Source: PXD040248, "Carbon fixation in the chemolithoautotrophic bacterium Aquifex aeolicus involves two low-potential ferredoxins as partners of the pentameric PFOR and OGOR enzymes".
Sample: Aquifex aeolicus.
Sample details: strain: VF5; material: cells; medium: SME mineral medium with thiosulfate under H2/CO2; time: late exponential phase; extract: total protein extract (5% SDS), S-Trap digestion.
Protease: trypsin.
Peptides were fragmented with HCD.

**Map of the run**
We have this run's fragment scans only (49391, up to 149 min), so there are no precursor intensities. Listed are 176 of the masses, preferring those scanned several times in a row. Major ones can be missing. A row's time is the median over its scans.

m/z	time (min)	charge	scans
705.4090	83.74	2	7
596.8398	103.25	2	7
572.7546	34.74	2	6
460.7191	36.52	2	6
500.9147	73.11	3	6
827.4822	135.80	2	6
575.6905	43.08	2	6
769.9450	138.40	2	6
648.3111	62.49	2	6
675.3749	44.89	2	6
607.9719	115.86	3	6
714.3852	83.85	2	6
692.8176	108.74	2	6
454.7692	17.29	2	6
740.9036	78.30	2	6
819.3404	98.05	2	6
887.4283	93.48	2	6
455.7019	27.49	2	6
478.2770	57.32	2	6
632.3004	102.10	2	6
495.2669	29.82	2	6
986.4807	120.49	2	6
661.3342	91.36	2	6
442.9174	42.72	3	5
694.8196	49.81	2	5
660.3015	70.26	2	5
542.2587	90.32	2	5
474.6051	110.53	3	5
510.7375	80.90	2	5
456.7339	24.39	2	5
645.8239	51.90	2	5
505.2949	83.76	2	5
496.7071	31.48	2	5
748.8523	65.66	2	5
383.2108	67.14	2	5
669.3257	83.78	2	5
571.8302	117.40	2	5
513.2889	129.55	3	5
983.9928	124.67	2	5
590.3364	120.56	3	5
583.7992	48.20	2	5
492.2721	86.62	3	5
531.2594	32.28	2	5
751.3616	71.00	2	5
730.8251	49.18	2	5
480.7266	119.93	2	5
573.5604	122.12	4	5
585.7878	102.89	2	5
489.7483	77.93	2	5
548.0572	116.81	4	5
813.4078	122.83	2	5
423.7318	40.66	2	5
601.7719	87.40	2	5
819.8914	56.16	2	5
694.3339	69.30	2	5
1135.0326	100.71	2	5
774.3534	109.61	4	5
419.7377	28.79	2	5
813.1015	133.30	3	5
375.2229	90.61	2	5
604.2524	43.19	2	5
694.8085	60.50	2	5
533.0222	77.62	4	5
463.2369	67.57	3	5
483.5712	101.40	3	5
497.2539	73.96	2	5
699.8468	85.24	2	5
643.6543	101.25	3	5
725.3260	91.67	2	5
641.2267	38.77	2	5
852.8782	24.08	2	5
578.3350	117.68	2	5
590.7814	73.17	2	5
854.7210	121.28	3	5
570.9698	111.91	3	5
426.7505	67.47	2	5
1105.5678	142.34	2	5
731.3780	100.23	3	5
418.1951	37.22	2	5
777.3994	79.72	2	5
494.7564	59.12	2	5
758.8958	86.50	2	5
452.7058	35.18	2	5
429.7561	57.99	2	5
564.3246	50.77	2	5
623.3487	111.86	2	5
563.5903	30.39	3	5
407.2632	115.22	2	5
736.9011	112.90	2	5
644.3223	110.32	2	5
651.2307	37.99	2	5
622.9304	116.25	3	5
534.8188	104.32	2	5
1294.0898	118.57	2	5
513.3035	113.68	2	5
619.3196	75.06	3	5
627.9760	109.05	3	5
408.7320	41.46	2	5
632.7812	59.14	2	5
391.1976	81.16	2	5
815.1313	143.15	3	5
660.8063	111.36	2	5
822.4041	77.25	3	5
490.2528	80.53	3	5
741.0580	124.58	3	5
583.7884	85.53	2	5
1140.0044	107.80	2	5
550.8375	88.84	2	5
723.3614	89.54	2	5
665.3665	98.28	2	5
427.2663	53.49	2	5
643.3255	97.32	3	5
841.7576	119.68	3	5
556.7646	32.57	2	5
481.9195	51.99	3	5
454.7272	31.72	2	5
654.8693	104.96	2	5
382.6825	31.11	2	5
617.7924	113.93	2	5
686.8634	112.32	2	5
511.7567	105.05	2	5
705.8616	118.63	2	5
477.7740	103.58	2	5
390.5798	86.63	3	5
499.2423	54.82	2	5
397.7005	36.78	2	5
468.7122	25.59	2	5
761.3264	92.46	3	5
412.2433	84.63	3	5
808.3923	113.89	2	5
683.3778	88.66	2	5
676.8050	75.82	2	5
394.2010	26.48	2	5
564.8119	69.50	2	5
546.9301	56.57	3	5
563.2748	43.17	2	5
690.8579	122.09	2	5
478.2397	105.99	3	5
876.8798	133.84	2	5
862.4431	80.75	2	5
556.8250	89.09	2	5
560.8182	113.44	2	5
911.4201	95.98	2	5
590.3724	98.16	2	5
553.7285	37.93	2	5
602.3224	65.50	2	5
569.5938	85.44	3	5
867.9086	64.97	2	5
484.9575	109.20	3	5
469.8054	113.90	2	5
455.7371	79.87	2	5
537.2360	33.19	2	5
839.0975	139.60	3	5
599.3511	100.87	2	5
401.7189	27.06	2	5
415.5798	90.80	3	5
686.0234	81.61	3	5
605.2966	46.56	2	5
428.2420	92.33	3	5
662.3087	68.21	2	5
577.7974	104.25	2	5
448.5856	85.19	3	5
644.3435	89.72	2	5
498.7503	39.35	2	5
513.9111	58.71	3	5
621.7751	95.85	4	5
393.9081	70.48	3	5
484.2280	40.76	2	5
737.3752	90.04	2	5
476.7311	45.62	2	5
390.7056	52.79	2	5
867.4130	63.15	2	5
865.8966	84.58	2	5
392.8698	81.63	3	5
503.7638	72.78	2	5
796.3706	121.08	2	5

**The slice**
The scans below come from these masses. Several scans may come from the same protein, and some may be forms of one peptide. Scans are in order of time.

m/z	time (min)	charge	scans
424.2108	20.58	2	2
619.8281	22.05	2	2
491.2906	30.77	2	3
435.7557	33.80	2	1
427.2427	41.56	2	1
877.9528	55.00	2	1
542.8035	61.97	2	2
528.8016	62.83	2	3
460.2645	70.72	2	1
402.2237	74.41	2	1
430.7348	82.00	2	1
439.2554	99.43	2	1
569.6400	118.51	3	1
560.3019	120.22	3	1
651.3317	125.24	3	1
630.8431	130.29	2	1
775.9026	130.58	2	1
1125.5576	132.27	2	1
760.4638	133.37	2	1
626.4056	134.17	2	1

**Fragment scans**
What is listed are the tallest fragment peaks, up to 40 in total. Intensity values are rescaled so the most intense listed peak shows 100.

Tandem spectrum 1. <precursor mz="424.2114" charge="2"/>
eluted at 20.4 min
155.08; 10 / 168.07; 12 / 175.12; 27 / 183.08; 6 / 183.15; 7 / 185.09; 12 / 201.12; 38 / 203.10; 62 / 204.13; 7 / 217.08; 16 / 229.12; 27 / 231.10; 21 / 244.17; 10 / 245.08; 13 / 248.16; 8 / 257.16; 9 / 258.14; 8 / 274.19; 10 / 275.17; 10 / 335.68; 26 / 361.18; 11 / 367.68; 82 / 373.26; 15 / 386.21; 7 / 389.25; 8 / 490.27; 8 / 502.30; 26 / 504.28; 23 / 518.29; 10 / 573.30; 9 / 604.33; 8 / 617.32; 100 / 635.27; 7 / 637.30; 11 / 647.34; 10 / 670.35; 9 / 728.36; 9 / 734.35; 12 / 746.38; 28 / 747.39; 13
First choice: TEDEVVR [firm, 99%]
Peak identities: 175.12 y1 | 201.12 internal-EV-28 | 203.10 a2 | 217.08 internal-ED-28 | 229.12 internal-EV | 231.10 b2 | 245.08 internal-ED | 257.16 y2-17 | 274.19 y2 | 373.26 y3 | 502.30 y4 | 617.32 y5 | 728.36 y6-18

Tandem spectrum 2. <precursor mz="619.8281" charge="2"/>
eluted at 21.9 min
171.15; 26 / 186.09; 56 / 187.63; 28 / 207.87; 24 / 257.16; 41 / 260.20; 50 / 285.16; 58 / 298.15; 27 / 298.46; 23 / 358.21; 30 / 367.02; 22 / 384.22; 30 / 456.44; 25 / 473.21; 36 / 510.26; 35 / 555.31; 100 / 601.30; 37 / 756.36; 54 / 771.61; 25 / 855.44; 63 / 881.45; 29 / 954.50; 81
First choice: GGAVVVSSHSPNK [good, 90%]
Peak identities: 186.09 b3 | 257.16 a4 | 285.16 b4 | 358.21 y3 | 384.22 b5 | 756.36 y7 | 855.44 y8 | 881.45 b10 | 954.50 y9

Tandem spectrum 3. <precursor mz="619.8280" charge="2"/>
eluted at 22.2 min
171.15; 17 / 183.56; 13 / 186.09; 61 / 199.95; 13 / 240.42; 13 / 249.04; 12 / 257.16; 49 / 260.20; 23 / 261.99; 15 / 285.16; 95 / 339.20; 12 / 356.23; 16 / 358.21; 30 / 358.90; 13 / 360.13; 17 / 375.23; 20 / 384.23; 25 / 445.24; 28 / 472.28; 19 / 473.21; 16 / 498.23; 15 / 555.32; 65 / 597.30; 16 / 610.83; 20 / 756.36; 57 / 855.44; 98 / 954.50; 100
Same precursor as scan 2 and at about the same time. The peaks in common include scan 2's b3, b4, b5, y3, y7, y8 and y9.
First choice: GGAVVVSSHSPNK [firm, 99%]
Peak identities: 186.09 b3 | 257.16 a4 | 285.16 b4 | 356.23 a5 | 358.21 y3 | 384.23 b5 | 445.24 y4 | 610.83 p-18^2+ | 756.36 y7 | 855.44 y8 | 954.50 y9

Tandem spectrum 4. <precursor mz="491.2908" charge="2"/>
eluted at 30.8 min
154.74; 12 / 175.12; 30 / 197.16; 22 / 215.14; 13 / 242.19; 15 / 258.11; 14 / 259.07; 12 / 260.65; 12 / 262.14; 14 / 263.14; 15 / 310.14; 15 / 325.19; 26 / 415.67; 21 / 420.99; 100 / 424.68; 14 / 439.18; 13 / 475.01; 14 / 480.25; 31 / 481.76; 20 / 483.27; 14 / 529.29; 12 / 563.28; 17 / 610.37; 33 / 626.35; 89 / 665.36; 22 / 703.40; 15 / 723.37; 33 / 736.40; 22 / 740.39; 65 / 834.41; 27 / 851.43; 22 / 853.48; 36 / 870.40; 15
First choice: KINPPDAVK [firm, 99%]
Peak identities: 242.19 b2 | 325.19 internal-INP | 480.25 internal-PPDAV | 626.35 y6 | 665.36 b6 | 723.37 y7-17 | 736.40 b7 | 740.39 y7 | 853.48 y8

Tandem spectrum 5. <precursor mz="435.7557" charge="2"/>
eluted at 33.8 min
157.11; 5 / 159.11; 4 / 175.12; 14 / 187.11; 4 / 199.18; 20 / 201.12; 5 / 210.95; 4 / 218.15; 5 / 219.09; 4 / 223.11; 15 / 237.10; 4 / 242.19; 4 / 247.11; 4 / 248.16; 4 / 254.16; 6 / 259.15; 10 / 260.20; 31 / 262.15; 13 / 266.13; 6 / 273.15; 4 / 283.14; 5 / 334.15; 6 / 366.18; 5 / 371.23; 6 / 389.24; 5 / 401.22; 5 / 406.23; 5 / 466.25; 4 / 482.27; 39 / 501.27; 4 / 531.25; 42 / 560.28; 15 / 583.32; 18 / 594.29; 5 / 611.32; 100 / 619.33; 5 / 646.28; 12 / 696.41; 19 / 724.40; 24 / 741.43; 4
First choice: RPLDEIK [firm, 98%]
Peak identities: 242.19 y2-18 | 254.16 b2 | 260.20 y2 | 371.23 y3-18 | 389.24 y3 | 482.27 b4 | 583.32 a5 | 594.29 b5-17 | 611.32 b5 | 696.41 a6 | 724.40 b6

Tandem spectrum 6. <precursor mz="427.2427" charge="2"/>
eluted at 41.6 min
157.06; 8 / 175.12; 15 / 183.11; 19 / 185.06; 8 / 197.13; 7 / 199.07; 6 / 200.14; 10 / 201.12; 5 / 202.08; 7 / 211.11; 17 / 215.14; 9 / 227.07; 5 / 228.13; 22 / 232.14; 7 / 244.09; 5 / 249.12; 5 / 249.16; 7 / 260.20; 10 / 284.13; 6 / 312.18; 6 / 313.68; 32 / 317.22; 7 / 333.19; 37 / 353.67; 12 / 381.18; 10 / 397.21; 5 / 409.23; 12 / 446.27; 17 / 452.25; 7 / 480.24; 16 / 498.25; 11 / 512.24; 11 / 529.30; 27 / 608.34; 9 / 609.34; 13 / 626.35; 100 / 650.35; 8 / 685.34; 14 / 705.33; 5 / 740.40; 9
First choice: INPPDAVK [firm, 98%]
Peak identities: 200.14 a2 | 211.11 b2-17 | 228.13 b2 | 284.13 internal-PDA | 313.68 y6^2+ | 317.22 y3 | 381.18 internal-PPDA | 480.24 internal-PPDAV | 529.30 y5 | 608.34 y6-18 | 626.35 y6 | 740.40 y7

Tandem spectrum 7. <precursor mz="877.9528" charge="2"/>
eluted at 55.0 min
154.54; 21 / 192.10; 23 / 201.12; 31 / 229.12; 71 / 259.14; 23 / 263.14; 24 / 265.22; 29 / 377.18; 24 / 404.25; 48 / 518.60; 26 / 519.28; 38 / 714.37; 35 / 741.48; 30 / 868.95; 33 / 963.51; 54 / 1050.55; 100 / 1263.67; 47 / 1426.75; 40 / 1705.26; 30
First choice: none found

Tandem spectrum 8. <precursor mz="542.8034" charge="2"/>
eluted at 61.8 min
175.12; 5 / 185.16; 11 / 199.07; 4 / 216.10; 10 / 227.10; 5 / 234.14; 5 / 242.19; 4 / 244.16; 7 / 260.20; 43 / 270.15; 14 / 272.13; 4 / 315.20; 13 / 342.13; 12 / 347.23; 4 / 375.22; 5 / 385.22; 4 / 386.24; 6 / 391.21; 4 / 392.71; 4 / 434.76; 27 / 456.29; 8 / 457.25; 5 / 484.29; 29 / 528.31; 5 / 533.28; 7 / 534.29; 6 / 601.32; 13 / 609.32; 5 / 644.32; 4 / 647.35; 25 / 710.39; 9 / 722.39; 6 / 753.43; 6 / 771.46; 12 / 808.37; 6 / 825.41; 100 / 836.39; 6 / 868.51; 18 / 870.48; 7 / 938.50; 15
First choice: RDLVPEDLK [firm, 99%]
Peak identities: 227.10 internal-PE | 242.19 y2-18 | 260.20 y2 | 272.13 b2 | 342.13 internal-PED | 375.22 y3 | 385.22 b3 | 456.29 a4 | 484.29 b4 | 534.29 p-17^2+ | 601.32 y5 | 710.39 b6 | 825.41 b7 | 938.50 b8

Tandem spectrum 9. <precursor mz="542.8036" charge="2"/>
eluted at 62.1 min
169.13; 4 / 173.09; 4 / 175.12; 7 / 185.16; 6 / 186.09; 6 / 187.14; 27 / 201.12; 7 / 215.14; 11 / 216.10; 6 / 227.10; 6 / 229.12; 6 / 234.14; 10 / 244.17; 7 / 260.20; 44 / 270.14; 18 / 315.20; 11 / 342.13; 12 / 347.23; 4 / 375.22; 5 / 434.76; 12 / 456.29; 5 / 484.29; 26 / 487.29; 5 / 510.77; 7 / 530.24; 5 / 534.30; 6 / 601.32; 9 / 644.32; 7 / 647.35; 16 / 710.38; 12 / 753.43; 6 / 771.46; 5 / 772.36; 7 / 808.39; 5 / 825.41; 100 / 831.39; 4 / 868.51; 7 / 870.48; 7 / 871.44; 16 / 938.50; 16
Same precursor as scan 8 and at about the same time. Shared peaks include scan 8's b4, b6, b7, b8, y2, y3 and y5.
First choice: RDLVPEDLK [firm, 99%]
Peak identities: 201.12 internal-DL-28 | 227.10 internal-PE | 229.12 internal-DL | 260.20 y2 | 342.13 internal-PED | 375.22 y3 | 456.29 a4 | 484.29 b4 | 601.32 y5 | 710.38 b6 | 808.39 b7-17 | 825.41 b7 | 938.50 b8

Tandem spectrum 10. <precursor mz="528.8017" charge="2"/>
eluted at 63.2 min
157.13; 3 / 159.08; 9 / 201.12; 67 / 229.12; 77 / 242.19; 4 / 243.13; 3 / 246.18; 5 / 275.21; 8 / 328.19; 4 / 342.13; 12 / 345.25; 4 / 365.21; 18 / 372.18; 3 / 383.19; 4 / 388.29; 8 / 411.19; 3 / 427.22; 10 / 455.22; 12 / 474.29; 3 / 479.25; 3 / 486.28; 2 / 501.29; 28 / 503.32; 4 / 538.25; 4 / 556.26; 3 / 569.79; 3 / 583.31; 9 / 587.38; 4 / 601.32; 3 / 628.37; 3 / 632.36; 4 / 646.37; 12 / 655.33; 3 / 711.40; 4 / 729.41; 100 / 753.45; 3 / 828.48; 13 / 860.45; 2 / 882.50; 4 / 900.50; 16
First choice: DLVPEDLKK [firm, 99%]
Peak identities: 201.12 a2 | 229.12 b2 | 242.19 internal-LK | 275.21 y2 | 328.19 b3 | 342.13 internal-PED | 365.21 y6^2+ | 388.29 y3 | 455.22 internal-PEDL | 503.32 y4 | 583.31 internal-PEDLK | 632.36 y5 | 711.40 y6-18 | 729.41 y6 | 828.48 y7

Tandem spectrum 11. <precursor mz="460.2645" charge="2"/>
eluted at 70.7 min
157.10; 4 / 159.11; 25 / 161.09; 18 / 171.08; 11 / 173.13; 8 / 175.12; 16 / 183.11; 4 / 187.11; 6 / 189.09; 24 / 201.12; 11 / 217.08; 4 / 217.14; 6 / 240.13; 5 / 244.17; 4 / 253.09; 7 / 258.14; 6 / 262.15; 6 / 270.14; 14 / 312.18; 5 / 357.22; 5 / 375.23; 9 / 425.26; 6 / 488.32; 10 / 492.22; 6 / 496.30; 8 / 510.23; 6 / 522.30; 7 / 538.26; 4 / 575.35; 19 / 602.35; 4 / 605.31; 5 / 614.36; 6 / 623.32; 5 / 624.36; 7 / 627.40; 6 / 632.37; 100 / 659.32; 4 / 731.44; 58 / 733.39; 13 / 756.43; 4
First choice: STVGSLLSR [firm, 99%]
Peak identities: 157.10 internal-VG | 161.09 a2 | 171.08 b2-18 | 173.13 internal-TV-28 | 175.12 y1 | 183.11 internal-TV-18 | 189.09 b2 | 201.12 internal-TV | 240.13 internal-TVG-18 | 258.14 internal-TVG | 262.15 y2 | 270.14 b3-18 | 375.23 y3 | 488.32 y4 | 575.35 y5 | 614.36 y6-18 | 632.37 y6 | 731.44 y7

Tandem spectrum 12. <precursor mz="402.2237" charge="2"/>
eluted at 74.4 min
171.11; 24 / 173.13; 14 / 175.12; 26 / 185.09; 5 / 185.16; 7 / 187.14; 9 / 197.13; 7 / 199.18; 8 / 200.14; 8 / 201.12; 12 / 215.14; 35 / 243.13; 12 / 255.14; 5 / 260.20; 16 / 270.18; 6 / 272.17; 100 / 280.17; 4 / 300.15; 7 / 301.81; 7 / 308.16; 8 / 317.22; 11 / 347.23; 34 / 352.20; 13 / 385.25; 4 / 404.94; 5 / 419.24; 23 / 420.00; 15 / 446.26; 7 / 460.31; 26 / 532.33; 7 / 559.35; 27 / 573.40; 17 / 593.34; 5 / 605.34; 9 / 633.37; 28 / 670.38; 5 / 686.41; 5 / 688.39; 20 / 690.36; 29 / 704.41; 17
First choice: IGVFDPR [firm, 98%]
Peak identities: 171.11 b2 | 175.12 y1 | 255.14 y2-17 | 270.18 b3 | 272.17 y2 | 690.36 y6

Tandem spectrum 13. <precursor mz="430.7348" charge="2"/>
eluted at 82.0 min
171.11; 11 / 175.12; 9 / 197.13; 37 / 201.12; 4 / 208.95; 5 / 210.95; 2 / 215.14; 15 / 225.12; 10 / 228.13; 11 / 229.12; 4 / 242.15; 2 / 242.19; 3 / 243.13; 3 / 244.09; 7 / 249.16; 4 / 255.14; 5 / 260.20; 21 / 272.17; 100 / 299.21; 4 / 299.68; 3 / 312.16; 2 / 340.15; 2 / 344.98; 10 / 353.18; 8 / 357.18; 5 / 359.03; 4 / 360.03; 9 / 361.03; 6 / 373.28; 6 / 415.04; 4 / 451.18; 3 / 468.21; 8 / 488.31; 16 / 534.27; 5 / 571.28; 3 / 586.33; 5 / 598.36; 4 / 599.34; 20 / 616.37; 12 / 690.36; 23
Relative to scan 12, this peptide measures about 57.02 Da heavier. Shared peaks include scan 12's y1, y2 and y6. Shifted by that mass: scan 12's b2 to 228.13 (b3 here).
First choice: GIGVFDPR [firm, 99%]
Peak identities: 171.11 b2 | 175.12 y1 | 228.13 b3 | 255.14 y2-17 | 272.17 y2 | 534.27 y4 | 571.28 b6-18 | 690.36 y6

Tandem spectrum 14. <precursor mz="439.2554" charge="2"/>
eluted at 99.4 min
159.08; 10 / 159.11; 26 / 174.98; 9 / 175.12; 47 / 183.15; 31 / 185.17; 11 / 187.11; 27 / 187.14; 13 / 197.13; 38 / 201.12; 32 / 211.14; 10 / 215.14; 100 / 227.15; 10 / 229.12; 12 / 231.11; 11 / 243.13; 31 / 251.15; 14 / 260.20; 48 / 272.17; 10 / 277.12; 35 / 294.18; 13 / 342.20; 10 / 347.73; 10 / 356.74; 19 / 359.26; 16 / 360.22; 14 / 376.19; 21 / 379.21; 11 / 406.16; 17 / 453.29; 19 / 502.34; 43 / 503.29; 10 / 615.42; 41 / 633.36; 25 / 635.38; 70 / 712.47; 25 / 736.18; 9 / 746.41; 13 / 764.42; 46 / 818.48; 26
First choice: LEFEVLK [tentative, 60%]; alternatively other [tentative, 40%]
Peak identities: 215.14 a2 | 243.13 b2 | 260.20 y2 | 342.20 internal-EVL | 359.26 y3 | 376.19 internal-FEV | 635.38 y5 | 746.41 y6-18 | 764.42 y6

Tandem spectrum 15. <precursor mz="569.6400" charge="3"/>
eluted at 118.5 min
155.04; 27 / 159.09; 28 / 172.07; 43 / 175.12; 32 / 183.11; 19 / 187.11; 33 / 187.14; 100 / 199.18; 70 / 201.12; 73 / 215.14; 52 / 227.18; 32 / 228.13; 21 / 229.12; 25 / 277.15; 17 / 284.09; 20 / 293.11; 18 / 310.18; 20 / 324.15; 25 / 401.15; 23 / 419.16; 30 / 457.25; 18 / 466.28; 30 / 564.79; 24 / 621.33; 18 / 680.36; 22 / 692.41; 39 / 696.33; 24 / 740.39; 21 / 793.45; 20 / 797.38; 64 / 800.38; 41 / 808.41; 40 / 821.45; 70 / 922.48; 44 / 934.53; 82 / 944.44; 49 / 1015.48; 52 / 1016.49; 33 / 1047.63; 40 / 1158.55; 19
First choice: INDDTTLIEFELKR [good, 90%]
Peak identities: 175.12 y1 | 228.13 b2 | 692.41 y5 | 740.39 y12^2+ | 821.45 y6 | 934.53 y7 | 1047.63 y8

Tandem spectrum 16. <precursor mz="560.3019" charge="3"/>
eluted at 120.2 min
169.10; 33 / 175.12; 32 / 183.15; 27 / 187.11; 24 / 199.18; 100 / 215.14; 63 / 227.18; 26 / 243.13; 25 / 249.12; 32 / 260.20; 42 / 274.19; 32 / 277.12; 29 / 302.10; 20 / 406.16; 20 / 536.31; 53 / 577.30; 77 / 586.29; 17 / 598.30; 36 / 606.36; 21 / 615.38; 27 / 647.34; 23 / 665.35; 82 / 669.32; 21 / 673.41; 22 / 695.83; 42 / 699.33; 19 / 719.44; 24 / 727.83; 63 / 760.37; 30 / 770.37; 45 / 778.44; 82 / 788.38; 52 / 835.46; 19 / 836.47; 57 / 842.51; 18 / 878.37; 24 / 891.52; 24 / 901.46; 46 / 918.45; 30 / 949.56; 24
First choice: KINDDTTLIEFELK [good, 90%]
Peak identities: 260.20 y2 | 406.16 internal-EFE | 536.31 y4 | 586.29 b5 | 647.34 y5-18 | 665.35 y5 | 669.32 b6-18 | 770.37 b7-18 | 778.44 y6 | 788.38 b7 | 891.52 y7 | 901.46 b8

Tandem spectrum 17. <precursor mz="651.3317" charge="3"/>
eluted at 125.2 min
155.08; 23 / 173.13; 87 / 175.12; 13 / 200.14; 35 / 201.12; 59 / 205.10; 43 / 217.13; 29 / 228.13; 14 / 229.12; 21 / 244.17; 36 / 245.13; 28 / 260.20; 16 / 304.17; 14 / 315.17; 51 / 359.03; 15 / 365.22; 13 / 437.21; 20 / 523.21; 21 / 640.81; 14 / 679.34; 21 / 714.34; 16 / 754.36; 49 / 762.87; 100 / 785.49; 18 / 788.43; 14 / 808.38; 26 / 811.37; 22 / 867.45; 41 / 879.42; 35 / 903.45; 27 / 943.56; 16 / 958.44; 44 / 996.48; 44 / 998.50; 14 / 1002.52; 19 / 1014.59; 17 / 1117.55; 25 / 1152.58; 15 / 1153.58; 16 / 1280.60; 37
First choice: SLNIPFYDVDEEVQKR [firm, 99%]
Peak identities: 173.13 a2 | 175.12 y1 | 200.14 internal-LN-28 | 201.12 b2 | 217.13 internal-PF-28 | 228.13 internal-LN | 229.12 internal-EV | 245.13 internal-PF | 315.17 b3 | 523.21 internal-PFYD | 640.81 y10^2+ | 714.34 y11^2+ | 754.36 y12-17^2+ | 762.87 y12^2+ | 788.43 y6 | 903.45 y7 | 1002.52 y8 | 1117.55 y9 | 1280.60 y10

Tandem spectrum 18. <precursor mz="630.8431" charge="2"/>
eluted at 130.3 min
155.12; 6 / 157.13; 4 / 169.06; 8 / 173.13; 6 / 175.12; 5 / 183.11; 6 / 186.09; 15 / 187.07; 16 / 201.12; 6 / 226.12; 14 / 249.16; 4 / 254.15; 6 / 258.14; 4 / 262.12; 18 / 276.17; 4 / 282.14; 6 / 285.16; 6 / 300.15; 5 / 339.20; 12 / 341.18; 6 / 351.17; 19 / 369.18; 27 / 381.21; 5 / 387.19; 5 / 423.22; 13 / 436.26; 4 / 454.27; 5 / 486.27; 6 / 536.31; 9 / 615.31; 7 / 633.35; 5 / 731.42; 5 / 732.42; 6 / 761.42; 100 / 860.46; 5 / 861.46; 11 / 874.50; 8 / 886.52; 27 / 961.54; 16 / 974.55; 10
First choice: EGLSIPQIFEK [firm, 99%]
Peak identities: 169.06 b2-18 | 173.13 internal-LS-28 | 183.11 internal-LS-18 | 187.07 b2 | 201.12 internal-LS | 226.12 internal-PQ | 258.14 y2-18 | 282.14 b3-18 | 300.15 b3 | 339.20 internal-IPQ | 369.18 b4-18 | 381.21 y6^2+ | 387.19 b4 | 423.22 y3 | 486.27 internal-PQIF | 536.31 y4 | 615.31 internal-PQIFE | 761.42 y6 | 874.50 y7 | 961.54 y8

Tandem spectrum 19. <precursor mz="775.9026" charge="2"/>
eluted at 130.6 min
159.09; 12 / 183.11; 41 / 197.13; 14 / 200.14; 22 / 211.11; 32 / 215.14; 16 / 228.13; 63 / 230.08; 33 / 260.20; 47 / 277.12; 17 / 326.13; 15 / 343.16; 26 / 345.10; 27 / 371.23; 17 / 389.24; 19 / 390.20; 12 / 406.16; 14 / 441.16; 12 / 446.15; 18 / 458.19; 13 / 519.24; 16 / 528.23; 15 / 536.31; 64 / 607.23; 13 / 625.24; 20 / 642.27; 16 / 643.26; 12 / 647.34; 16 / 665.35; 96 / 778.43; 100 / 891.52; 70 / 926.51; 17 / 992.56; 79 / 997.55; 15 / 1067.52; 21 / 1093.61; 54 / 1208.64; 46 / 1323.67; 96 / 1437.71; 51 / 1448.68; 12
Compared with scan 16, this peptide measures about 128.09 Da lighter. The peaks in common include scan 16's y2, y4, y5, y6 and y7. Shifted by that mass: scan 16's b5 to 458.19 (b4 here).
First choice: INDDTTLIEFELK [firm, 99%]
Peak identities: 197.13 internal-TL-18 | 200.14 a2 | 211.11 b2-17 | 215.14 internal-TL | 228.13 b2 | 230.08 internal-ND | 260.20 y2 | 277.12 internal-EF | 326.13 b3-17 | 343.16 b3 | 345.10 internal-NDD | 371.23 y3-18 | 389.24 y3 | 390.20 internal-IEF | 406.16 internal-EFE | 441.16 b4-17 | 446.15 internal-NDDT | 458.19 b4 | 519.24 internal-IEFE | 536.31 y4 | 642.27 b6-18 | 643.26 b6-17 | 647.34 y5-18 | 665.35 y5 | 778.43 y6 | 891.52 y7 | 992.56 y8 | 1093.61 y9 | 1208.64 y10 | 1323.67 y11 | 1437.71 y12

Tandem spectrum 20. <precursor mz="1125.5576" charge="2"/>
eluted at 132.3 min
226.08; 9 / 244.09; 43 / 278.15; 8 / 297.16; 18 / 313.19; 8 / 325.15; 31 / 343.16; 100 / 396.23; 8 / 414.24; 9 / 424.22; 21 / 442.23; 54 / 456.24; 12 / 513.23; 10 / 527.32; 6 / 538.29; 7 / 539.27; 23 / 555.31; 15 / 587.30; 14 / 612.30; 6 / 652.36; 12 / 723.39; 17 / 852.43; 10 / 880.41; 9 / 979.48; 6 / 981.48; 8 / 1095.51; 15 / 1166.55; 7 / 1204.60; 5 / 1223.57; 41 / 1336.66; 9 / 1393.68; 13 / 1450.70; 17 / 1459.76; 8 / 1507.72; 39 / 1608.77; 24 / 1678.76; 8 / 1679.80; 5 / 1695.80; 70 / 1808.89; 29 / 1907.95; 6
First choice: ENVVISTGGGLGANEEALNFMK [firm, 99%]
Peak identities: 226.08 b2-18 | 244.09 b2 | 278.15 y2 | 313.19 internal-NVV | 325.15 b3-18 | 343.16 b3 | 414.24 a4 | 424.22 b4-18 | 442.23 b4 | 527.32 a5 | 538.29 b5-17 | 539.27 y4 | 555.31 b5 | 723.39 y6 | 852.43 y7 | 981.48 y8 | 1095.51 y9 | 1166.55 y10 | 1223.57 y11 | 1336.66 y12 | 1393.68 y13 | 1450.70 y14 | 1507.72 y15 | 1608.77 y16 | 1678.76 y17-17 | 1695.80 y17 | 1808.89 y18 | 1907.95 y19

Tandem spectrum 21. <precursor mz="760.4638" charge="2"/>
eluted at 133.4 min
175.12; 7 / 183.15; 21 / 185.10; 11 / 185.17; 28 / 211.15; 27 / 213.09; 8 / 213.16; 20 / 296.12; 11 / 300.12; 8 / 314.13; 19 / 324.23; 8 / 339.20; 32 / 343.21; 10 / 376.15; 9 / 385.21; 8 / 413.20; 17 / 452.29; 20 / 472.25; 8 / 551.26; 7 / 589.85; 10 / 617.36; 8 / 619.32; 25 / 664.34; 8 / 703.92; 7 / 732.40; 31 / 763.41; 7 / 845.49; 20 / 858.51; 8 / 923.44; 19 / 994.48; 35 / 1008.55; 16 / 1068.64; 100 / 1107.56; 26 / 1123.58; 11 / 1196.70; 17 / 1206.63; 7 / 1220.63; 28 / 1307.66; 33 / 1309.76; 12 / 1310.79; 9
First choice: LPIQPIQIISIER [firm, 99%]
Peak identities: 324.23 b3 | 339.20 internal-PIQ | 452.29 b4 | 589.85 y10-18^2+ | 617.36 y5 | 703.92 y12^2+ | 858.51 y7 | 1068.64 y9 | 1196.70 y10
Likely co-fragmented peptide: IVSPDYLLFEAPR (2+, m/z 760.41): 343.21 y3 | 472.25 y4 | 619.32 y5 | 732.40 y6 | 845.49 y7 | 1008.55 y8 | 1123.58 y9 | 1220.63 y10 | 1307.66 y11

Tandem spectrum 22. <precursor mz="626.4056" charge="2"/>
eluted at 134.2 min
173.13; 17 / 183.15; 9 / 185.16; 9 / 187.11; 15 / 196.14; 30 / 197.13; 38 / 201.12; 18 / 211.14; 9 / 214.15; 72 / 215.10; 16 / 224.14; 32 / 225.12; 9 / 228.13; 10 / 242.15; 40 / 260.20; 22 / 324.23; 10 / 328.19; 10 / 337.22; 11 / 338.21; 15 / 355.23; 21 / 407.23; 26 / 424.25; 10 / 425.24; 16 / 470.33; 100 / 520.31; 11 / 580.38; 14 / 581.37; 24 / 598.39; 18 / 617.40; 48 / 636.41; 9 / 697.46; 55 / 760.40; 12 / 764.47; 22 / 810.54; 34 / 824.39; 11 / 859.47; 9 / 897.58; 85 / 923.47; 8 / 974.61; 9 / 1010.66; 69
First choice: QLLSLVQPLLK [firm, 99%]
Peak identities: 173.13 internal-LS-28 | 183.15 internal-PL-28 | 201.12 internal-LS | 211.14 internal-PL | 214.15 a2 | 224.14 b2-18 | 225.12 b2-17 | 228.13 internal-VQ | 242.15 b2 | 260.20 y2 | 324.23 internal-PLL | 337.22 b3-18 | 338.21 b3-17 | 355.23 b3 | 424.25 b4-18 | 425.24 b4-17 | 470.33 y4 | 581.37 y5-17 | 598.39 y5 | 617.40 p-18^2+ | 636.41 b6-18 | 697.46 y6 | 764.47 b7-18 | 810.54 y7 | 897.58 y8 | 974.61 b9-18 | 1010.66 y9

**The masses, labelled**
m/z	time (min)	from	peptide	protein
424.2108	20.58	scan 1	TEDEVVR	aq_377
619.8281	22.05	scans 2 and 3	GGAVVVSSHSPNK	aq_377
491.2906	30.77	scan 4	KINPPDAVK	aq_377
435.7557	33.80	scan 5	RPLDEIK	aroK
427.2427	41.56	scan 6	INPPDAVK	aq_377
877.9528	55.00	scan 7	no label	-
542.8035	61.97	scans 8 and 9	RDLVPEDLK	aq_377
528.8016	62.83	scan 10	DLVPEDLKK	aq_377
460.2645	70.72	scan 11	STVGSLLSR	aroK
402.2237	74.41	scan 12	IGVFDPR	aq_377
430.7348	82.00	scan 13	GIGVFDPR	aq_377
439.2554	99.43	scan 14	LEFEVLK (uncertain)	aroK, if the peptide is right
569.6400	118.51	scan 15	INDDTTLIEFELKR	aq_377
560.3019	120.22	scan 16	KINDDTTLIEFELK	aq_377
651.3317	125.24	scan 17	SLNIPFYDVDEEVQKR	aroK
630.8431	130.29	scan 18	EGLSIPQIFEK	aroK
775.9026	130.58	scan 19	INDDTTLIEFELK	aq_377
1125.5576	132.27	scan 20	ENVVISTGGGLGANEEALNFMK	aroK
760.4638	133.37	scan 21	LPIQPIQIISIER	aq_1525
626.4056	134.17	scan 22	QLLSLVQPLLK	aq_1525

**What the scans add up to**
- Scans 1, 2, 3, 4, 6, 8, 9, 10, 12, 13, 15, 16 and 19: 11 peptides of Uncharacterized protein aq_377 (aq_377, O66699). These scans cover residues 7-13, 18-49, 80-87 and 89-101 of its 111 residues.
- Scans 5, 11, 17, 18 and 20: 5 peptides of Shikimate kinase (aroK, O67925). These scans cover residues 14-49, 70-91 and 121-127 of its 168 residues. Scan 14 may belong here too.
- Scans 21 and 22: 2 peptides of Uncharacterized protein aq_1525 (aq_1525, O67485). These scans cover residues 22-34 and 173-183 of its 194 residues.